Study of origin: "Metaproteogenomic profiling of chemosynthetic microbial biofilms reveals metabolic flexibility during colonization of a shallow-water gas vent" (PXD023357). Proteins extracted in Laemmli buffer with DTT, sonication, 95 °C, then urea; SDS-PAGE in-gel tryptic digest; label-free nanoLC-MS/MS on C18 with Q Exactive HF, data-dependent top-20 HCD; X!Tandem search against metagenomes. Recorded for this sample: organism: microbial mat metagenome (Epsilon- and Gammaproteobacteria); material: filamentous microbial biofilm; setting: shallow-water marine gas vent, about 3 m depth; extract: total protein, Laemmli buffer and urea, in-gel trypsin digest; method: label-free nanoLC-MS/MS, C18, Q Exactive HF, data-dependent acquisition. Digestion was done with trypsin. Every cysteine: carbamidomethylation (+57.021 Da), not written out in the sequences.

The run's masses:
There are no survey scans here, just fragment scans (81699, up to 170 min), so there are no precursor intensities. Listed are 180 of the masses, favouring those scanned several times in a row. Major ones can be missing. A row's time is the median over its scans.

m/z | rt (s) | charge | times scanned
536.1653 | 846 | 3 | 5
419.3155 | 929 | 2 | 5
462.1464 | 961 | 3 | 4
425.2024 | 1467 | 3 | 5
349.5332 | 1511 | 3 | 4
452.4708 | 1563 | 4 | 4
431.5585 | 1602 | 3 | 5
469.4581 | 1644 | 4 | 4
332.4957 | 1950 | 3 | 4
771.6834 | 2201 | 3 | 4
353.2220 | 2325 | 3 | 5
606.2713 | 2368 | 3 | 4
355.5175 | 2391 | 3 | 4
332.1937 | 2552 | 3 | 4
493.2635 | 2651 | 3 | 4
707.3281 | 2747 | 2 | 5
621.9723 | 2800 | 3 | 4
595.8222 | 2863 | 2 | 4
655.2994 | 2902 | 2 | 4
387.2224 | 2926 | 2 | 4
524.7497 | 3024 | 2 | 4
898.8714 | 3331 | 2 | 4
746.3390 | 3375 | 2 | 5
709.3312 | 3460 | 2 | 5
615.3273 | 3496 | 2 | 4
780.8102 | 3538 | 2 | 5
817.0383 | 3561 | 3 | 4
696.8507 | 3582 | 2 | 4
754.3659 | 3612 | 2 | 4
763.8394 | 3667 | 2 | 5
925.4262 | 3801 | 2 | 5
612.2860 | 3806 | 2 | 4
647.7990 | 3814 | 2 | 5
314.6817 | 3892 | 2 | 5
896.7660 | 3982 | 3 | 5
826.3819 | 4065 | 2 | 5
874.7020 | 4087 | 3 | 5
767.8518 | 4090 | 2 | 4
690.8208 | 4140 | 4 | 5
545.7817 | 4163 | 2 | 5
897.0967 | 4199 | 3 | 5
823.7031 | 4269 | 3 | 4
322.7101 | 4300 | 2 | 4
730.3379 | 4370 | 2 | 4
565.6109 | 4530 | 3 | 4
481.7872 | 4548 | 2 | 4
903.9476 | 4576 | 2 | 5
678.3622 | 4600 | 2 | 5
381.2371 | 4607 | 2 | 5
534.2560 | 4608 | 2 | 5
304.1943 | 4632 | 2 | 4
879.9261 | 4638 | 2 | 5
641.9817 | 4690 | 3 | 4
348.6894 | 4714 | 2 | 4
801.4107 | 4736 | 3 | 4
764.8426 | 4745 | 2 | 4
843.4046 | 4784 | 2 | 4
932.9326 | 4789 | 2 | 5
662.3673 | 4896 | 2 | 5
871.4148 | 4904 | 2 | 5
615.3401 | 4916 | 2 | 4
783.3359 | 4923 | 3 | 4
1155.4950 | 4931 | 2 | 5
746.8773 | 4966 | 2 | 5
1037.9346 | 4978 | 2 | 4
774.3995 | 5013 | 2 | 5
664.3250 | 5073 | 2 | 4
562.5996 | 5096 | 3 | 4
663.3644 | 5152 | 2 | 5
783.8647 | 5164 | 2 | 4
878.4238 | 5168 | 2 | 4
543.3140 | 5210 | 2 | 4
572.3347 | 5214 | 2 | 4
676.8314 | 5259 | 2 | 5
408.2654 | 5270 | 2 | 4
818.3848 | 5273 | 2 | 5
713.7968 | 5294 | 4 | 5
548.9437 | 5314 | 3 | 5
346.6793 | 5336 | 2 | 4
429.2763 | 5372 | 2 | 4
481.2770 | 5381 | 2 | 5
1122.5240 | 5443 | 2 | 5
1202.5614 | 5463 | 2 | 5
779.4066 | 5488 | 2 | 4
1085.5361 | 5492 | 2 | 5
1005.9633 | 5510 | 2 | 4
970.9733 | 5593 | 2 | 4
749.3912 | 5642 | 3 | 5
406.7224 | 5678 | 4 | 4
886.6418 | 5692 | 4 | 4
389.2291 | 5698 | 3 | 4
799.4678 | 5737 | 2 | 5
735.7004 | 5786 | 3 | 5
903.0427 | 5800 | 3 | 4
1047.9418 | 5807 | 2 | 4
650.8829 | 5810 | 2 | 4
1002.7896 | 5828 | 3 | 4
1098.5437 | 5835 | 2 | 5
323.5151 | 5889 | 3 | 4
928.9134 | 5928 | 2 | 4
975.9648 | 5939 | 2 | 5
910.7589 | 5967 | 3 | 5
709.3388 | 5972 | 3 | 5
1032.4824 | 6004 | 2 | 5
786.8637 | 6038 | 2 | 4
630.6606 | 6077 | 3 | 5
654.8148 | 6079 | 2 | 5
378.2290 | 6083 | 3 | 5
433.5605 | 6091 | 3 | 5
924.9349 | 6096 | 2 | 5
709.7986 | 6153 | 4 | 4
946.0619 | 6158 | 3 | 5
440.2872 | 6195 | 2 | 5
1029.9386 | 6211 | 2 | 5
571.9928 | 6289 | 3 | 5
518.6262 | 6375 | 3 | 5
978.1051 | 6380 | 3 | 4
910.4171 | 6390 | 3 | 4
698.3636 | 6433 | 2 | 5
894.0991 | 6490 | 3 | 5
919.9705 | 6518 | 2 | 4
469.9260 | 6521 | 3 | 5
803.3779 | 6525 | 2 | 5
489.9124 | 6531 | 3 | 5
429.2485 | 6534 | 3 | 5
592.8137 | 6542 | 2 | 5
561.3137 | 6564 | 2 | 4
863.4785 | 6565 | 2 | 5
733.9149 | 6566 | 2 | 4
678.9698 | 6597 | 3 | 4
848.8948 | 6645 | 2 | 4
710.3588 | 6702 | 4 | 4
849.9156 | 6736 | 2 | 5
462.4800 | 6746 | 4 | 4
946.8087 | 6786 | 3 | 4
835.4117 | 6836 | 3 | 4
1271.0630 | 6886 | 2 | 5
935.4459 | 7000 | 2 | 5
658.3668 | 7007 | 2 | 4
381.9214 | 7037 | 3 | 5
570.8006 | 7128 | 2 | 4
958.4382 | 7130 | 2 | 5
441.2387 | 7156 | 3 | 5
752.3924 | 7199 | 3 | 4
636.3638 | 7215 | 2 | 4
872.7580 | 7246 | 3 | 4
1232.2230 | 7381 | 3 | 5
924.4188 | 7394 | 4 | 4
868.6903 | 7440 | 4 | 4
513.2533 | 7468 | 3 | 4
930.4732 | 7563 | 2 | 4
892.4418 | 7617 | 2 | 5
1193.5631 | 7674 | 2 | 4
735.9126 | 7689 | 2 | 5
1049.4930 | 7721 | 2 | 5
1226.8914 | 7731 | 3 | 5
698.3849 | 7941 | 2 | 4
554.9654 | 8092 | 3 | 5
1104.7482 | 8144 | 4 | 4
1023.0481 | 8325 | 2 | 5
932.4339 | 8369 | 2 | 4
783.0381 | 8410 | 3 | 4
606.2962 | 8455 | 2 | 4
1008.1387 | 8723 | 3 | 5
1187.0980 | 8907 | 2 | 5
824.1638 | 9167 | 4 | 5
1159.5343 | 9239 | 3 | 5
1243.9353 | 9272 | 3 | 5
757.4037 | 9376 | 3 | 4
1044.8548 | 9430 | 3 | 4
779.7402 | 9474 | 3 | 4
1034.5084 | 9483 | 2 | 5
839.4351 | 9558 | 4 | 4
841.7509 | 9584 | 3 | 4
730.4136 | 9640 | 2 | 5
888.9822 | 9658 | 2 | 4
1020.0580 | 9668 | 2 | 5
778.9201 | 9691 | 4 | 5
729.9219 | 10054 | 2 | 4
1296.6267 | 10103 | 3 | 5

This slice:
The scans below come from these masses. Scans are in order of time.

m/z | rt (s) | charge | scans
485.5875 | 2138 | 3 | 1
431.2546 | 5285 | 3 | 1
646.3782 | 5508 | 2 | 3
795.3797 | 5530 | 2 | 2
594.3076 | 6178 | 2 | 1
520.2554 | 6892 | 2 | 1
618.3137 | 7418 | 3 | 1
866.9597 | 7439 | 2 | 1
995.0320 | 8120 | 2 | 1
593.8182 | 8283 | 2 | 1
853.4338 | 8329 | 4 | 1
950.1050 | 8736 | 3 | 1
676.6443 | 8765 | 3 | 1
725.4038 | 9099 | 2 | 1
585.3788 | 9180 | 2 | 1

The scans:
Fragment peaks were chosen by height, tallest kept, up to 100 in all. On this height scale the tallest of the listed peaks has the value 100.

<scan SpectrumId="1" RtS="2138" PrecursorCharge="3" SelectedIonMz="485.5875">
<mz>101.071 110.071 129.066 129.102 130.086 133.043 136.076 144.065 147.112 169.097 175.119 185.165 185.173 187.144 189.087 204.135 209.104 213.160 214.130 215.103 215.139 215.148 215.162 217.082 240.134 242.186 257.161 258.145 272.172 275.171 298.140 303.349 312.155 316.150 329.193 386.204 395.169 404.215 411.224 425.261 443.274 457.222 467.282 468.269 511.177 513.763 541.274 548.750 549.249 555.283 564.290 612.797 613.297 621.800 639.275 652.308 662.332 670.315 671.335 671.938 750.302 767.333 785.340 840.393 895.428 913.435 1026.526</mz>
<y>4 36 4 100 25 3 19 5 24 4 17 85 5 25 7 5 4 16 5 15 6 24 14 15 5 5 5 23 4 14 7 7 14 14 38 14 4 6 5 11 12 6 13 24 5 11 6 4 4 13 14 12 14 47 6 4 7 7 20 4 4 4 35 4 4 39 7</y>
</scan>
Proposed sequence: IVDTIKDEHT(fo)QK
Probability correct: 90%
Alternative assignments: -
Ions assigned: 101.07 = imm. Q | 110.07 = imm. H | 129.10 = y1-H2O | 130.09 = y1-NH3 | 147.11 = y1 | 185.17 = a2 | 187.14 = internal TI-CO | 189.09 = internal DT-CO | 213.16 = b2 | 215.10 = internal VD | 215.14 = internal TI | 217.08 = internal DT | 242.19 = internal IK | 257.16 = y2-H2O | 258.15 = y2-NH3 | 275.17 = y2 | 298.14 = internal VDT-H2O | 316.15 = internal VDT | 386.20 = y3-H2O | 395.17 = internal HT(fo)Q | 404.22 = y3 | 411.22 = b4-H2O | 457.22 = y7++ | 511.18 = internal DEHT(fo) | 513.76 = y8++ | 541.27 = y4 | 555.28 = y9-H2O++ | 564.29 = y9++ | 612.80 = y10-H2O++ | 613.30 = y10-H2O++ isotope | 621.80 = y10++ | 652.31 = y5-H2O | 662.33 = y11-H2O++ | 670.32 = y5 | 671.34 = y11++ | 767.33 = y6-H2O | 785.34 = y6 | 895.43 = y7-H2O | 913.44 = y7 | 1026.53 = y8

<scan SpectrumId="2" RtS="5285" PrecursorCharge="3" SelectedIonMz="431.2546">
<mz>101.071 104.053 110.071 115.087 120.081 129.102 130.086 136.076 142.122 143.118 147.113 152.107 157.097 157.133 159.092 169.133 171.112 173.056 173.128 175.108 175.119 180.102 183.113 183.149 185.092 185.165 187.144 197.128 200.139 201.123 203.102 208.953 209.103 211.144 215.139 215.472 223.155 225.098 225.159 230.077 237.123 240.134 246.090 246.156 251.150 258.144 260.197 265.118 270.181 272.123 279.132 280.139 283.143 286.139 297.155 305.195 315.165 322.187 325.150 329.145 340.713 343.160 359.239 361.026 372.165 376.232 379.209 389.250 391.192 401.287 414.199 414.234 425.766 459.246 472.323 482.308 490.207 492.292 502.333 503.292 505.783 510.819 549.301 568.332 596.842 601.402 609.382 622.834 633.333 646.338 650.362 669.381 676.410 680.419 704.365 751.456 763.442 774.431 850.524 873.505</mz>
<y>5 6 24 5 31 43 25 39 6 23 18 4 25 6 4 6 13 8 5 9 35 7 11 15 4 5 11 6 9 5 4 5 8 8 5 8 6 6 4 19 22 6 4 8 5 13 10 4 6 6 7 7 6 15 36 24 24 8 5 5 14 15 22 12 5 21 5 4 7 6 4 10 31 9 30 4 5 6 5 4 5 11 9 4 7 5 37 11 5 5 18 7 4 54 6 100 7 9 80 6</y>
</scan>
Proposed sequence: VGDGLVAAHIIAR
Probability correct: 55%
Alternative assignments: VGDGIVAAHIIAR (45%)
Leucine and isoleucine cannot be told apart here.
Ions assigned (top candidate): 110.07 = imm. H | 129.10 = a2 | 143.12 = internal GL-CO | 157.10 = b2 | 171.11 = internal GL | 173.06 = internal GD | 175.12 = y1 | 209.10 = internal AH | 223.16 = internal HI-CO | 230.08 = internal GDG | 246.16 = y2 | 251.15 = internal HI | 270.18 = internal GLV | 272.12 = b3 | 280.14 = internal AAH | 286.14 = internal DGL | 305.20 = y5++ | 322.19 = internal AHI | 329.15 = b4 | 340.71 = y6++ | 343.16 = internal GDGL | 359.24 = y3 | 376.23 = y7++ | 379.21 = internal VAAH | 425.77 = y8++ | 472.32 = y4 | 482.31 = y9++ | 510.82 = y10++ | 568.33 = y11++ | 596.84 = y12++ | 609.38 = y5 | 680.42 = y6 | 751.46 = y7 | 850.52 = y8

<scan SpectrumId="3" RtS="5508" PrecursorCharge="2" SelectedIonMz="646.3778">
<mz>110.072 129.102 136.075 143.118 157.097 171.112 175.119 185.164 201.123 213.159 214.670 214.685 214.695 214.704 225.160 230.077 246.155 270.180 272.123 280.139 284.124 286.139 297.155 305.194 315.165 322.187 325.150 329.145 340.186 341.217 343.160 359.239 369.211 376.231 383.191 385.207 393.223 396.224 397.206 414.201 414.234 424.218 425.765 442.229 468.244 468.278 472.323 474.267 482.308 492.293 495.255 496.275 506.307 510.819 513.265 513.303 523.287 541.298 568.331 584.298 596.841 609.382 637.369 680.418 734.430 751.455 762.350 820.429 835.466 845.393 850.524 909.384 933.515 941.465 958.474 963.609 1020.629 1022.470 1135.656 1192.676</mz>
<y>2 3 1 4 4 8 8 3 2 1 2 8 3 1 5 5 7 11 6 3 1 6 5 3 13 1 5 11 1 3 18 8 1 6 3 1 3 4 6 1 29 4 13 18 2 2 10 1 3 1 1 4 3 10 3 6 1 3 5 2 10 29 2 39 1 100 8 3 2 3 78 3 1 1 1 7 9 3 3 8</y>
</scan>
Proposed sequence: VGDGLVAAHIIAR
Probability correct: 55%
Alternative assignments: VGDGIVAAHIIAR (45%)
Leucine and isoleucine cannot be told apart here.
Ions assigned (top candidate): 110.07 = imm. H | 129.10 = a2 | 143.12 = internal GL-CO | 157.10 = b2 | 171.11 = internal GL | 175.12 = y1 | 185.16 = internal LV-CO | 213.16 = internal LV | 230.08 = internal GDG | 246.16 = y2 | 270.18 = internal GLV | 272.12 = b3 | 280.14 = internal AAH | 286.14 = internal DGL | 322.19 = internal AHI | 329.15 = b4 | 341.22 = internal GLVA | 343.16 = internal GDGL | 359.24 = y3 | 376.23 = y7++ | 385.21 = internal DGLV | 393.22 = internal AAHI | 414.23 = a5 | 424.22 = b5-H2O | 425.77 = y8++ | 442.23 = b5 | 472.32 = y4 | 482.31 = y9++ | 510.82 = y10++ | 513.30 = a6 | 523.29 = b6-H2O | 541.30 = b6 | 568.33 = y11++ | 596.84 = y12++ | 609.38 = y5 | 637.37 = p-H2O++ | 680.42 = y6 | 734.43 = y7-NH3 | 751.46 = y7 | 820.43 = b9 | 850.52 = y8 | 933.52 = b10 | 963.61 = y9 | 1020.63 = y10 | 1135.66 = y11 | 1192.68 = y12

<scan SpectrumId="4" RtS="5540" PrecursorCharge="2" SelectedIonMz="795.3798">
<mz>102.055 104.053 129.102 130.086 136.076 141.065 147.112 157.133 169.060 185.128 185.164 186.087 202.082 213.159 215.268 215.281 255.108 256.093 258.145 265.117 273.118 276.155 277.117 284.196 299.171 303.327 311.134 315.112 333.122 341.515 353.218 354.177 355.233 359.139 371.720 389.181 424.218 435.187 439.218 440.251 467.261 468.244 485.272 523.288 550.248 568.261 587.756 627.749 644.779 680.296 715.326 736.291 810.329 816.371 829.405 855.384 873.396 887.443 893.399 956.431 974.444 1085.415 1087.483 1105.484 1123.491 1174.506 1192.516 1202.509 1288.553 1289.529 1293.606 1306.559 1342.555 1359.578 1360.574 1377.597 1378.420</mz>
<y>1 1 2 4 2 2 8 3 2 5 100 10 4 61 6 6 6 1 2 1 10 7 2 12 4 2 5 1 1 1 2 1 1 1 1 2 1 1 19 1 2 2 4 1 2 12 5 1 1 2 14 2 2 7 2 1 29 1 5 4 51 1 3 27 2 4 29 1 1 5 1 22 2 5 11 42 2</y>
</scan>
Proposed sequence: VIANSMTGTFEYEK
Probability correct: 99%
Alternative assignments: -
Ions assigned: 102.06 = imm. E | 104.05 = imm. M | 129.10 = y1-H2O | 130.09 = y1-NH3 | 136.08 = imm. Y | 147.11 = y1 | 157.13 = internal IA-CO | 185.13 = internal IA | 185.16 = a2 | 186.09 = internal AN | 202.08 = internal NS | 213.16 = b2 | 255.11 = internal ANS-H2O | 258.15 = y2-H2O | 273.12 = internal ANS | 276.16 = y2 | 277.12 = internal FE | 284.20 = b3 | 299.17 = internal IAN | 315.11 = internal NSM-H2O | 333.12 = internal NSM | 435.19 = internal GTFE | 439.22 = y3 | 467.26 = b5-H2O | 468.24 = b5-NH3 | 485.27 = b5 | 550.25 = y4-H2O | 568.26 = y4 | 587.76 = y10-H2O++ | 644.78 = y11-H2O++ | 680.30 = y12-H2O++ | 715.33 = y5 | 816.37 = y6 | 855.38 = y7-H2O | 873.40 = y7 | 956.43 = y8-H2O | 974.44 = y8 | 1087.48 = y9-H2O | 1105.48 = y9 | 1174.51 = y10-H2O | 1192.52 = y10 | 1288.55 = y11-H2O | 1289.53 = y11-NH3 | 1306.56 = y11 | 1359.58 = y12-H2O | 1360.57 = y12-NH3 | 1377.60 = y12

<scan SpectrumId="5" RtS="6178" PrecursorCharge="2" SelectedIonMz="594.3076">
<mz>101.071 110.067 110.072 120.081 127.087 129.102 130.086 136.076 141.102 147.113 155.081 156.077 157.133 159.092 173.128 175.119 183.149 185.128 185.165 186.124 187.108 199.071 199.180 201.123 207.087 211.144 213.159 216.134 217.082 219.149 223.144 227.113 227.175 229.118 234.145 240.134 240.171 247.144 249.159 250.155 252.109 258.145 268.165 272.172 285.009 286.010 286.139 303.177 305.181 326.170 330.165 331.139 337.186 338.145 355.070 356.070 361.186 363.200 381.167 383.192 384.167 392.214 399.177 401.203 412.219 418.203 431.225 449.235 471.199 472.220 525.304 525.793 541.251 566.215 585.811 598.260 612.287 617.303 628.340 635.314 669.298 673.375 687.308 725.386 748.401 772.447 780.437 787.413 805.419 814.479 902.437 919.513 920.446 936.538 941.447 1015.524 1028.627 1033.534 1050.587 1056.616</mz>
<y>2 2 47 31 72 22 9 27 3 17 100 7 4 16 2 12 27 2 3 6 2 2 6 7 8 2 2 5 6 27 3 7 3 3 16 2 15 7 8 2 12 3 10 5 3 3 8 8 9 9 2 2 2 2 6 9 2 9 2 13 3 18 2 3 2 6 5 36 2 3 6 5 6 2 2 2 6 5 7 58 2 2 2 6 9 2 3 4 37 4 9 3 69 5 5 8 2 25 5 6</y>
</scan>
Proposed sequence: GPIDGIWGSASK
Probability correct: 99%
Alternative assignments: -
Ions assigned: 127.09 = a2 | 129.10 = y1-H2O | 130.09 = y1-NH3 | 147.11 = y1 | 155.08 = b2 | 159.09 = imm. W | 183.15 = internal PI-CO | 201.12 = internal ID-CO | 211.14 = internal PI | 216.13 = y2-H2O | 229.12 = internal ID | 234.15 = y2 | 240.17 = a3 | 250.16 = b3-H2O | 268.17 = b3 | 286.14 = internal IDG | 305.18 = y3 | 326.17 = internal PID | 331.14 = internal WGS | 383.19 = b4 | 392.21 = y4 | 431.23 = y5-H2O | 449.24 = y5 | 472.22 = internal DGIW | 617.30 = y6-H2O | 635.31 = y6 | 748.40 = y7 | 787.41 = y8-H2O | 805.42 = y8 | 902.44 = y9-H2O | 920.45 = y9 | 1015.52 = y10-H2O | 1033.53 = y10

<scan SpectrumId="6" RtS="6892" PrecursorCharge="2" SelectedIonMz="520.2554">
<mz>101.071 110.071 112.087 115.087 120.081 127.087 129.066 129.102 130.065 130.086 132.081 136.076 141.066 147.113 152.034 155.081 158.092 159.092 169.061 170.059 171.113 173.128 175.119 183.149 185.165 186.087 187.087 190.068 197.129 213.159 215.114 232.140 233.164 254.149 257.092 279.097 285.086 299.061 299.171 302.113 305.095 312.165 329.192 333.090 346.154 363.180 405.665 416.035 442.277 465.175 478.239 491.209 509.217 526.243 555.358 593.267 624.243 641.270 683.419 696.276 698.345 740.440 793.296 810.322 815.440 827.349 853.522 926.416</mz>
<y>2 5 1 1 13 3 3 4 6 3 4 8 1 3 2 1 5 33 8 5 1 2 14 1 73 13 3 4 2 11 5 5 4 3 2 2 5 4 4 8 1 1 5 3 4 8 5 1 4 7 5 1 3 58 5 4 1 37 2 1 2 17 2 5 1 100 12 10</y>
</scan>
Proposed sequence: LVWDYMGR
Probability correct: 99%
Alternative assignments: -
Ions assigned: 112.09 = imm. R-NH3 | 136.08 = imm. Y | 158.09 = y1-NH3 | 159.09 = imm. W | 175.12 = y1 | 185.17 = a2 | 213.16 = b2 | 215.11 = y2-NH3 | 232.14 = y2 | 279.10 = internal DY | 302.11 = internal WD | 346.15 = y3-NH3 | 363.18 = y3 | 405.67 = y6-NH3++ | 465.18 = internal WDY | 509.22 = y4-NH3 | 526.24 = y4 | 624.24 = y5-NH3 | 641.27 = y5 | 810.32 = y6-NH3 | 827.35 = y6 | 926.42 = y7

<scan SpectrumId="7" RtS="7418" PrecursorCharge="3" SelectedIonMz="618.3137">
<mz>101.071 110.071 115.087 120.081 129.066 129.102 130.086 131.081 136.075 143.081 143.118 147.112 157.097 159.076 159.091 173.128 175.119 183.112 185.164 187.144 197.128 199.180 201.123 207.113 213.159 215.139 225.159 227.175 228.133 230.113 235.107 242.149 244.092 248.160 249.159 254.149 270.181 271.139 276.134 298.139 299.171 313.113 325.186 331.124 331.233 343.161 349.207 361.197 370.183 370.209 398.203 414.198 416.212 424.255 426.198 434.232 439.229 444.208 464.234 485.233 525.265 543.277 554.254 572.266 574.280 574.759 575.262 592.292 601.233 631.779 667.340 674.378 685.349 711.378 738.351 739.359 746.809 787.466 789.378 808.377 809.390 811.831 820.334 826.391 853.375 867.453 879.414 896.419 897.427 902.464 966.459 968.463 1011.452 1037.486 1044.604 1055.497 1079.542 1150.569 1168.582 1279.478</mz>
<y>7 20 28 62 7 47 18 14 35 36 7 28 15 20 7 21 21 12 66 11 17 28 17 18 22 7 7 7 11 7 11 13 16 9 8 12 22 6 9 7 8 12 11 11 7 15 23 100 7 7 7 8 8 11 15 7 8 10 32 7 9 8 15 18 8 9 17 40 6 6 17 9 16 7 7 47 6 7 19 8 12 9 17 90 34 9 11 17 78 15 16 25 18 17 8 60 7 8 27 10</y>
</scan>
Proposed sequence: AAVGADSIISAASFQDTTK
Probability correct: 99%
Alternative assignments: -
Ions assigned: 101.07 = imm. Q | 115.09 = a2 | 120.08 = imm. F | 129.07 = internal GA | 129.10 = y1-H2O | 130.09 = y1-NH3 | 131.08 = internal SA-CO | 143.08 = b2 | 147.11 = y1 | 157.10 = internal VG | 159.08 = internal SA | 173.13 = internal SI-CO | 183.11 = internal SI-H2O | 199.18 = internal II-CO | 201.12 = internal SI | 207.11 = internal SF-CO | 227.18 = internal II | 228.13 = internal AVG | 230.11 = internal SAA | 235.11 = internal SF | 242.15 = b3 | 244.09 = internal QD | 248.16 = y2 | 276.13 = internal FQ | 299.17 = b4 | 331.12 = internal GADS | 343.16 = internal VGAD | 349.21 = y3 | 370.18 = y6++ | 370.21 = b5 | 464.23 = y4 | 485.23 = b6 | 554.25 = b7-H2O | 572.27 = b7 | 574.28 = y5-H2O | 575.26 = y5-NH3 | 592.29 = y5 | 667.34 = b8-H2O | 685.35 = b8 | 739.36 = y6 | 808.38 = y7-H2O | 826.39 = y7 | 867.45 = b10-H2O | 879.41 = y8-H2O | 897.43 = y8 | 968.46 = y9 | 1037.49 = y10-H2O | 1055.50 = y10 | 1150.57 = y11-H2O | 1168.58 = y11

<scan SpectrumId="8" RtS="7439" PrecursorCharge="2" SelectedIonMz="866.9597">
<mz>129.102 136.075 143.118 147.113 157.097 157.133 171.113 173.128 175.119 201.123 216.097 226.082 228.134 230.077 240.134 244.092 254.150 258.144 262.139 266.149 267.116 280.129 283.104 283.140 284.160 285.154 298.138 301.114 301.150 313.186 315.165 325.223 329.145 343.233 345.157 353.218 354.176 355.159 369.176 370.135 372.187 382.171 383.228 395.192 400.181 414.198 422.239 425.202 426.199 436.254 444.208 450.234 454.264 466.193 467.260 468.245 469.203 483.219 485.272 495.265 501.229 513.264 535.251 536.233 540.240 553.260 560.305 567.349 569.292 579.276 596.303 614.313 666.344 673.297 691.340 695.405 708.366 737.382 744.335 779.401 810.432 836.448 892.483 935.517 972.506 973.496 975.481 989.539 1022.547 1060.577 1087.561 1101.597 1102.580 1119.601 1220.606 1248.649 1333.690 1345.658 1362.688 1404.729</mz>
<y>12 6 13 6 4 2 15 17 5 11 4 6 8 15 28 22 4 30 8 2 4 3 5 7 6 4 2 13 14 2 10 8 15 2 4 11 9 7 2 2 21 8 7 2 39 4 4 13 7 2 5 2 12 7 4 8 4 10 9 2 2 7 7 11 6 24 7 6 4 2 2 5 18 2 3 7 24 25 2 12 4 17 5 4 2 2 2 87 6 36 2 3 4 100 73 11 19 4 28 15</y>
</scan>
Proposed sequence: GISINEPSVVAIQYDK
Probability correct: 99%
Alternative assignments: -
Ions assigned: 129.10 = y1-H2O | 136.08 = imm. Y | 143.12 = a2 | 147.11 = y1 | 171.11 = b2 | 240.13 = b3-H2O | 258.14 = b3 | 262.14 = y2 | 266.15 = internal PSV-H2O | 284.16 = internal PSV | 313.19 = internal AIQ | 315.17 = internal SIN | 353.22 = b4-H2O | 383.23 = internal PSVV | 425.20 = y3 | 444.21 = internal SINE | 454.26 = internal PSVVA | 467.26 = b5-H2O | 468.25 = b5-NH3 | 485.27 = b5 | 535.25 = y4-H2O | 536.23 = y4-NH3 | 553.26 = y4 | 560.31 = y10++ | 567.35 = internal PSVVAI | 596.30 = b6-H2O | 614.31 = b6 | 666.34 = y5 | 737.38 = y6 | 836.45 = y7 | 935.52 = y8 | 1022.55 = y9 | 1101.60 = y10-H2O | 1102.58 = y10-NH3 | 1119.60 = y10 | 1248.65 = y11 | 1345.66 = y12-NH3 | 1362.69 = y12

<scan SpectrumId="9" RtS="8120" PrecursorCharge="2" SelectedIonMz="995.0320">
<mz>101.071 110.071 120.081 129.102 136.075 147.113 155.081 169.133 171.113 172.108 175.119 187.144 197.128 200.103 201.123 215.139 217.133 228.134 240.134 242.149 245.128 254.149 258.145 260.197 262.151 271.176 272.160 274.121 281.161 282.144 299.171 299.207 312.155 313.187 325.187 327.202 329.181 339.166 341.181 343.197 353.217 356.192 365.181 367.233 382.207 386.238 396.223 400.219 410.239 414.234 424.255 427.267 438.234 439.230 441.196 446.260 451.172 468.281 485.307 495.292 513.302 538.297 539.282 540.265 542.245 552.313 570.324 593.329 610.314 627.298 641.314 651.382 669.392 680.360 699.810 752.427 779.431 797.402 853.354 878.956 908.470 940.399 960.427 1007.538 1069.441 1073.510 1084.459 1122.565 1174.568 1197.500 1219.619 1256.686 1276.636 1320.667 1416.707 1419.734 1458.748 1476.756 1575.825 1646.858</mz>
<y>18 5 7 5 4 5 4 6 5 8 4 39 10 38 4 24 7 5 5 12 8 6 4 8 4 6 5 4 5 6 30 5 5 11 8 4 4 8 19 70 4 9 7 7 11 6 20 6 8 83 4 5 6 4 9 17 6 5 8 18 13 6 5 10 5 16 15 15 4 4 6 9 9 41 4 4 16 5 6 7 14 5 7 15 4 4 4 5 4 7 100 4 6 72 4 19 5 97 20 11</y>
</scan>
Proposed sequence: TIQAVGVTPDVEVSFGEIK
Probability correct: 99%
Alternative assignments: -
Ions assigned: 101.07 = imm. Q | 120.08 = imm. F | 129.10 = y1-H2O | 147.11 = y1 | 171.11 = internal AV | 172.11 = internal QA-CO | 187.14 = a2 | 197.13 = b2-H2O | 200.10 = internal QA | 201.12 = internal VT | 215.14 = b2 | 228.13 = internal AVG | 240.13 = internal GVT-H2O | 242.15 = internal IQ | 258.15 = internal GVT | 260.20 = y2 | 299.17 = internal QAV | 312.16 = internal PDV | 313.19 = internal IQA | 325.19 = b3-H2O | 327.20 = internal AVGV | 343.20 = b3 | 356.19 = internal QAVG | 386.24 = a4 | 396.22 = b4-H2O | 414.23 = b4 | 441.20 = internal PDVE | 446.26 = y4 | 485.31 = a5 | 495.29 = b5-H2O | 513.30 = b5 | 540.27 = internal PDVEV | 552.31 = b6-H2O | 570.32 = b6 | 593.33 = y5 | 610.31 = y11++ | 627.30 = internal PDVEVS | 651.38 = b7-H2O | 669.39 = b7 | 680.36 = y6 | 752.43 = b8-H2O | 779.43 = y7 | 878.96 = y17-H2O++ | 908.47 = y8 | 1007.54 = y9 | 1122.57 = y10 | 1219.62 = y11 | 1320.67 = y12 | 1419.73 = y13 | 1458.75 = y14-H2O | 1476.76 = y14 | 1575.83 = y15 | 1646.86 = y16

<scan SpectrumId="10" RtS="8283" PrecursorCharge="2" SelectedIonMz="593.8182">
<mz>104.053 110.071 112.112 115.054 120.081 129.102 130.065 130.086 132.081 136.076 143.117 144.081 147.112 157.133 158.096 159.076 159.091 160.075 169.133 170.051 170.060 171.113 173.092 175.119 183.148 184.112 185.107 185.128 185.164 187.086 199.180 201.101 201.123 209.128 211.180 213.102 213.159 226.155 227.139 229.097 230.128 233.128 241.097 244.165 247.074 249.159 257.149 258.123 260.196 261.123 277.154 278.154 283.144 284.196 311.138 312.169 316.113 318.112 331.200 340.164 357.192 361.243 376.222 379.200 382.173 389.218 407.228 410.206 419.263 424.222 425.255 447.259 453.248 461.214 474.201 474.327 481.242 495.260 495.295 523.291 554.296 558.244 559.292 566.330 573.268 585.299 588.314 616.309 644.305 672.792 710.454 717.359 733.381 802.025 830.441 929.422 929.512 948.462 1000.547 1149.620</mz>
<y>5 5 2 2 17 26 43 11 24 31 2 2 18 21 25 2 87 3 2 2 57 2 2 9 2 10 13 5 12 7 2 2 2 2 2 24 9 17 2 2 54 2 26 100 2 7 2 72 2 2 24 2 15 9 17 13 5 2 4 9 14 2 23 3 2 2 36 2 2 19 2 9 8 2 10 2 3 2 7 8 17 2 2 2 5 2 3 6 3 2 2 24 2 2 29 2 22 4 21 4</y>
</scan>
Proposed sequence: WAVIYFYPK
Probability correct: 99%
Alternative assignments: -
Ions assigned: 120.08 = imm. F | 129.10 = y1-H2O | 130.09 = y1-NH3 | 136.08 = imm. Y | 143.12 = internal AV-CO | 147.11 = y1 | 159.09 = imm. W | 171.11 = internal AV | 185.16 = internal VI-CO | 213.16 = internal VI | 226.16 = y2-H2O | 227.14 = y2-NH3 | 230.13 = a2 | 233.13 = internal YP-CO | 244.17 = y2 | 249.16 = internal IY-CO | 258.12 = b2 | 261.12 = internal YP | 277.15 = internal IY | 283.14 = internal YF-CO | 284.20 = internal AVI | 311.14 = internal YF | 357.19 = b3 | 376.22 = internal VIY | 389.22 = y3-H2O | 407.23 = y3 | 424.22 = internal IYF | 447.26 = internal AVIY | 474.20 = internal YFY | 523.29 = internal VIYF | 554.30 = y4 | 585.30 = p-NH3++ | 717.36 = y5 | 830.44 = y6 | 929.51 = y7 | 1000.55 = y8

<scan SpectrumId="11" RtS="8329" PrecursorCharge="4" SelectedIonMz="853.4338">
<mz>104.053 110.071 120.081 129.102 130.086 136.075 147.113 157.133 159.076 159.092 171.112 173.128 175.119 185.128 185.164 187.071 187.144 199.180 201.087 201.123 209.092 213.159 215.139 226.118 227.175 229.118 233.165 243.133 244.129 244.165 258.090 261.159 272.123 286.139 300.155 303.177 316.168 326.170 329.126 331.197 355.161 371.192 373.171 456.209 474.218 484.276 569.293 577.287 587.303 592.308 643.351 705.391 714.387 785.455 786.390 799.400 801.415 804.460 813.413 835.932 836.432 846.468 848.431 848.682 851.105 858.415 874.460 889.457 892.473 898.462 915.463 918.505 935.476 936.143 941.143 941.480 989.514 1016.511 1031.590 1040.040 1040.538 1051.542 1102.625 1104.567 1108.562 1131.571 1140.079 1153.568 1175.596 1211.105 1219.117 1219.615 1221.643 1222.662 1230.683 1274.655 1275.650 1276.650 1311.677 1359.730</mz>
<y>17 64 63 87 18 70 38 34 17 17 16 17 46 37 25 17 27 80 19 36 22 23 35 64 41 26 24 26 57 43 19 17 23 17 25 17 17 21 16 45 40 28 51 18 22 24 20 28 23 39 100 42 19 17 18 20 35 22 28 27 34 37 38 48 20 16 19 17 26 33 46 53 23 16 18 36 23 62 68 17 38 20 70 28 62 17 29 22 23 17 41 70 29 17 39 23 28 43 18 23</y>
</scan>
Proposed sequence: DKETIEAALSAAETGHLVFGTLHTNSAPGTVNR isolated at M+3
Probability correct: 99%
Alternative assignments: -
Ions assigned: 110.07 = imm. H | 120.08 = imm. F | 175.12 = y1 | 226.12 = b2-H2O | 244.13 = b2 | 272.12 = internal EAA | 355.16 = b3-H2O | 373.17 = b3 | 456.21 = b4-H2O | 474.22 = b4 | 569.29 = b5-H2O | 577.29 = y11++ | 587.30 = b5 | 643.35 = y6 | 714.39 = y7 | 801.42 = y8 | 835.93 = y16++ | 836.43 = y16++ isotope | 848.43 = p-NH3++++ | 848.68 = p-NH3++++ isotope | 858.42 = b8 | 892.47 = y17++ | 915.46 = y9 | 941.14 = y28+++ | 941.48 = y28+++ isotope | 989.51 = y19++ | 1016.51 = y10 | 1040.04 = y20++ | 1040.54 = y20++ isotope | 1104.57 = y21++ | 1131.57 = y22-NH3++ | 1140.08 = y22++ | 1153.57 = y11 | 1175.60 = y23++ | 1219.12 = y24++ | 1219.62 = y24++ isotope | 1275.65 = y25++

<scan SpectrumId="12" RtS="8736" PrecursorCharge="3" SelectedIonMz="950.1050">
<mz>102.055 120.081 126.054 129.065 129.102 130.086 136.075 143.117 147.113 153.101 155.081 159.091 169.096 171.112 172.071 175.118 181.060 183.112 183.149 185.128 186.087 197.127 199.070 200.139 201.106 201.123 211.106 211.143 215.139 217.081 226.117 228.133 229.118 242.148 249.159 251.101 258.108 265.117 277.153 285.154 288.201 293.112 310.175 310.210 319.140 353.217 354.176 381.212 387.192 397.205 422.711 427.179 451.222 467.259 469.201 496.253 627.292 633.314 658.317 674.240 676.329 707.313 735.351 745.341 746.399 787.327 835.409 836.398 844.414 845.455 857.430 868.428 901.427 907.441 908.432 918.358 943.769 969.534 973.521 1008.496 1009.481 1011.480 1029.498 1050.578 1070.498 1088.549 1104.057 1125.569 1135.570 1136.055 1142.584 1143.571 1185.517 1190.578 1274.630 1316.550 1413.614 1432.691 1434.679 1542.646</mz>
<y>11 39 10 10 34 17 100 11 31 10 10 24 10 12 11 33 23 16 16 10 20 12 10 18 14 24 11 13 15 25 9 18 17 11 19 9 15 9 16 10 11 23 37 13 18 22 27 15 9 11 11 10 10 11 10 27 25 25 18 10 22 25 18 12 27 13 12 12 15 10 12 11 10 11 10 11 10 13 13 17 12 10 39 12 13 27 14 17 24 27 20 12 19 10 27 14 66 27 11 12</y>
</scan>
Proposed sequence: QVGIYDPAGQLYEPMDSDQLMWYK isolated at M+1
Probability correct: 99%
Alternative assignments: -
Ions assigned: 102.06 = imm. E | 129.10 = y1-H2O | 130.09 = y1-NH3 | 136.08 = imm. Y | 147.11 = y1 | 159.09 = imm. W | 200.14 = a2 | 211.11 = b2-NH3 | 226.12 = internal PAG | 228.13 = b2 | 285.15 = b3 | 310.18 = y2 | 354.18 = internal PAGQ | 381.21 = b4-NH3 | 467.26 = internal PAGQL | 496.25 = y3 | 627.29 = y4 | 658.32 = b6-H2O | 674.24 = internal PMDSDQ | 676.33 = b6 | 707.31 = y11++ | 844.41 = b8 | 868.43 = y6 | 901.43 = b9 | 943.77 = p-H2O+++ | 1011.48 = b10-H2O | 1029.50 = b10 | 1070.50 = y8 | 1125.57 = b11-NH3 | 1142.58 = b11 | 1185.52 = y9 | 1316.55 = y10 | 1413.61 = y11 | 1434.68 = b13 | 1542.65 = y12

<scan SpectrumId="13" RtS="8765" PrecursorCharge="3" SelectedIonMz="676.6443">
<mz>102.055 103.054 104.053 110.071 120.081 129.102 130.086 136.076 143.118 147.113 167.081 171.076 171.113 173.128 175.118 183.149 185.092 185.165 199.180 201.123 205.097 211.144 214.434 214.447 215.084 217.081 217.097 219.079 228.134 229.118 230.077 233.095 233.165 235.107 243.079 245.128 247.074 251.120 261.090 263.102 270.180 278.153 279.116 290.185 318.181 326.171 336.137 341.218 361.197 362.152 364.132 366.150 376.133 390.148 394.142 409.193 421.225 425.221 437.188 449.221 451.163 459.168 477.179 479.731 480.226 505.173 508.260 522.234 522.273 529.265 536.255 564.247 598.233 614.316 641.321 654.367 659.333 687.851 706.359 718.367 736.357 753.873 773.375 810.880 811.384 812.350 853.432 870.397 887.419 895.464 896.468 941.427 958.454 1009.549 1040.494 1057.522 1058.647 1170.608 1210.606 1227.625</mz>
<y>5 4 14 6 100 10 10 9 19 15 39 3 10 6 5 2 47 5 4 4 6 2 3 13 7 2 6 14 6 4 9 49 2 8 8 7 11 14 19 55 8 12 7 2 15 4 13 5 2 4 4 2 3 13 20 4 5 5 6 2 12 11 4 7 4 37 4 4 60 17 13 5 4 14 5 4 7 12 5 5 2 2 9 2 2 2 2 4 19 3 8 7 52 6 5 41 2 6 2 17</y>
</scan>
Proposed sequence: EMFDMFGIVANNHPFMK
Probability correct: 99%
Alternative assignments: -
Ions assigned: 102.06 = a1 | 104.05 = imm. M | 110.07 = imm. H | 120.08 = imm. F | 129.10 = y1-H2O | 130.09 = y1-NH3 | 143.12 = internal GI-CO | 147.11 = y1 | 171.11 = internal GI | 205.10 = internal FG | 219.08 = internal DM-CO | 233.10 = a2 | 235.11 = internal FD-CO | 243.08 = b2-H2O | 245.13 = internal PF | 247.07 = internal DM | 251.12 = internal MF-CO | 261.09 = b2 | 263.10 = internal FD | 270.18 = internal GIV | 278.15 = y2 | 279.12 = internal MF | 318.18 = internal FGI | 336.14 = internal MFG | 341.22 = internal GIVA | 366.15 = internal NNH | 390.15 = b3-H2O | 394.14 = internal MFD | 425.22 = y3 | 437.19 = internal ANNH | 449.22 = internal MFGI | 451.16 = internal DMFG | 479.73 = y8++ | 505.17 = b4-H2O | 522.27 = y4 | 529.27 = y9++ | 614.32 = y11++ | 659.33 = y5 | 687.85 = y12++ | 773.38 = y6 | 810.88 = y14++ | 811.38 = y14++ isotope | 870.40 = y7-NH3 | 887.42 = y7 | 958.45 = y8 | 1040.49 = y9-NH3 | 1057.52 = y9 | 1170.61 = y10 | 1210.61 = y11-NH3 | 1227.63 = y11

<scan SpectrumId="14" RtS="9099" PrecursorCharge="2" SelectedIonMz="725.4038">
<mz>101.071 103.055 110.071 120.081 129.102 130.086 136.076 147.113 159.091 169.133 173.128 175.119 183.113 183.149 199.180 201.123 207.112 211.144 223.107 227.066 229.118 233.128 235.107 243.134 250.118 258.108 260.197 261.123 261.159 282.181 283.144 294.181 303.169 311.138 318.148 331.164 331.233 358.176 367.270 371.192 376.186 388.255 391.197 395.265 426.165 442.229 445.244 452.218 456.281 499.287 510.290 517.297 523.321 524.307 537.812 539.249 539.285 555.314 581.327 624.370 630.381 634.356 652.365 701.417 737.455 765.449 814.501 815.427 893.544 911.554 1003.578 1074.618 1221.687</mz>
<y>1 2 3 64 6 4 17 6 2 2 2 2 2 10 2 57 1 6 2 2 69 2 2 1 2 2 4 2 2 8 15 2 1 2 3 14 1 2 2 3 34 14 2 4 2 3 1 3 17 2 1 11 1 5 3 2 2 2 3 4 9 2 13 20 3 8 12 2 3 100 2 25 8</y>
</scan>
Proposed sequence: DIFYPLALEGALK
Probability correct: 55%
Alternative assignments: DLFYPLALEGALK (45%)
Leucine and isoleucine cannot be told apart here.
Ions assigned (top candidate): 120.08 = imm. F | 129.10 = y1-H2O | 130.09 = y1-NH3 | 136.08 = imm. Y | 147.11 = y1 | 183.15 = internal PL-CO | 201.12 = a2 | 211.14 = internal PL | 229.12 = b2 | 233.13 = internal YP-CO | 243.13 = internal LE | 258.11 = internal EGA | 260.20 = y2 | 261.12 = internal YP | 261.16 = internal IF | 282.18 = internal PLA | 283.14 = internal FY-CO | 311.14 = internal FY | 331.23 = y3 | 358.18 = b3-H2O | 371.19 = internal ALEG | 376.19 = b3 | 388.26 = y4 | 395.27 = internal PLAL | 445.24 = internal YPLA | 456.28 = y9++ | 499.29 = y5-H2O | 517.30 = y5 | 524.31 = internal PLALE | 537.81 = y10++ | 539.25 = b4 | 581.33 = internal PLALEG | 630.38 = y6 | 701.42 = y7 | 814.50 = y8 | 893.54 = y9-H2O | 911.55 = y9 | 1074.62 = y10 | 1221.69 = y11

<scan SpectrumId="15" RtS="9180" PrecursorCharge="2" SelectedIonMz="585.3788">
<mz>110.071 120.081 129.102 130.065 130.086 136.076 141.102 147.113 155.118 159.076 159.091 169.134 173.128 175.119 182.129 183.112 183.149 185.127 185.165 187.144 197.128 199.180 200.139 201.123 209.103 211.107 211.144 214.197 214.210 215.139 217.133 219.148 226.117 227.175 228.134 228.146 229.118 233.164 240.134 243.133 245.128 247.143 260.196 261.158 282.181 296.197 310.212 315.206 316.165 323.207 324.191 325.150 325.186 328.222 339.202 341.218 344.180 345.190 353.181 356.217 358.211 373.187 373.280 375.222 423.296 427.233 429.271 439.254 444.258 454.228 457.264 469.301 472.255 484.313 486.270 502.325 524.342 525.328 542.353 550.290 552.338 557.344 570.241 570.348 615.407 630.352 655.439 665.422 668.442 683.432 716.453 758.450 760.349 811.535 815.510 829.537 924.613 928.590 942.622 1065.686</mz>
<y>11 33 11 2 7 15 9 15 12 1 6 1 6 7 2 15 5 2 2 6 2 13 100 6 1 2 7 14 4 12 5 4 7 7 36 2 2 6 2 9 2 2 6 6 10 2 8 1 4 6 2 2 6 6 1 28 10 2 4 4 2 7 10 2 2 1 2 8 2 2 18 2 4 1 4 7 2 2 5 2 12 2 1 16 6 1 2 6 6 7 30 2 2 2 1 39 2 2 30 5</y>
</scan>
Proposed sequence: NLLLTLELLK
Probability correct: 99%
Alternative assignments: -
Ions assigned: 129.10 = y1-H2O | 130.09 = y1-NH3 | 147.11 = y1 | 187.14 = internal LT-CO | 197.13 = internal LT-H2O | 199.18 = internal LL-CO | 200.14 = a2 | 211.11 = b2-NH3 | 215.14 = internal LT | 227.18 = internal LL | 228.13 = b2 | 243.13 = internal LE | 260.20 = y2 | 310.21 = internal LLT-H2O | 323.21 = b3-H2O | 324.19 = b3-NH3 | 328.22 = internal LLT | 341.22 = b3 | 344.18 = internal TLE | 356.22 = internal LEL | 373.28 = y3 | 457.26 = internal LTLE | 469.30 = internal LELL | 484.31 = y4-H2O | 502.33 = y4 | 615.41 = y5 | 716.45 = y6 | 811.54 = y7-H2O | 829.54 = y7 | 924.61 = y8-H2O | 942.62 = y8

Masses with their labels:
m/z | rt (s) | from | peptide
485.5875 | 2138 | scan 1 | IVDTIKDEHT(fo)QK
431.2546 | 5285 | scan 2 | VGDGLVAAHIIAR (I or L uncertain)
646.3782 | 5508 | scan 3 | VGDGLVAAHIIAR (I or L uncertain)
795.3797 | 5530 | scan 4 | VIANSMTGTFEYEK
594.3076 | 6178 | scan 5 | GPIDGIWGSASK
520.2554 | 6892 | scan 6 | LVWDYMGR
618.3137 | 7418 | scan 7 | AAVGADSIISAASFQDTTK
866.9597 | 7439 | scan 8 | GISINEPSVVAIQYDK
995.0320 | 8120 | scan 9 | TIQAVGVTPDVEVSFGEIK
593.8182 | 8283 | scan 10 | WAVIYFYPK
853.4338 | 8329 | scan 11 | DKETIEAALSAAETGHLVFGTLHTNSAPGTVNR isolated at M+3
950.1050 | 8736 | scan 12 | QVGIYDPAGQLYEPMDSDQLMWYK isolated at M+1
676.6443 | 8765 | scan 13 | EMFDMFGIVANNHPFMK
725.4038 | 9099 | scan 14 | DIFYPLALEGALK (I or L uncertain)
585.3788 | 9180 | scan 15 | NLLLTLELLK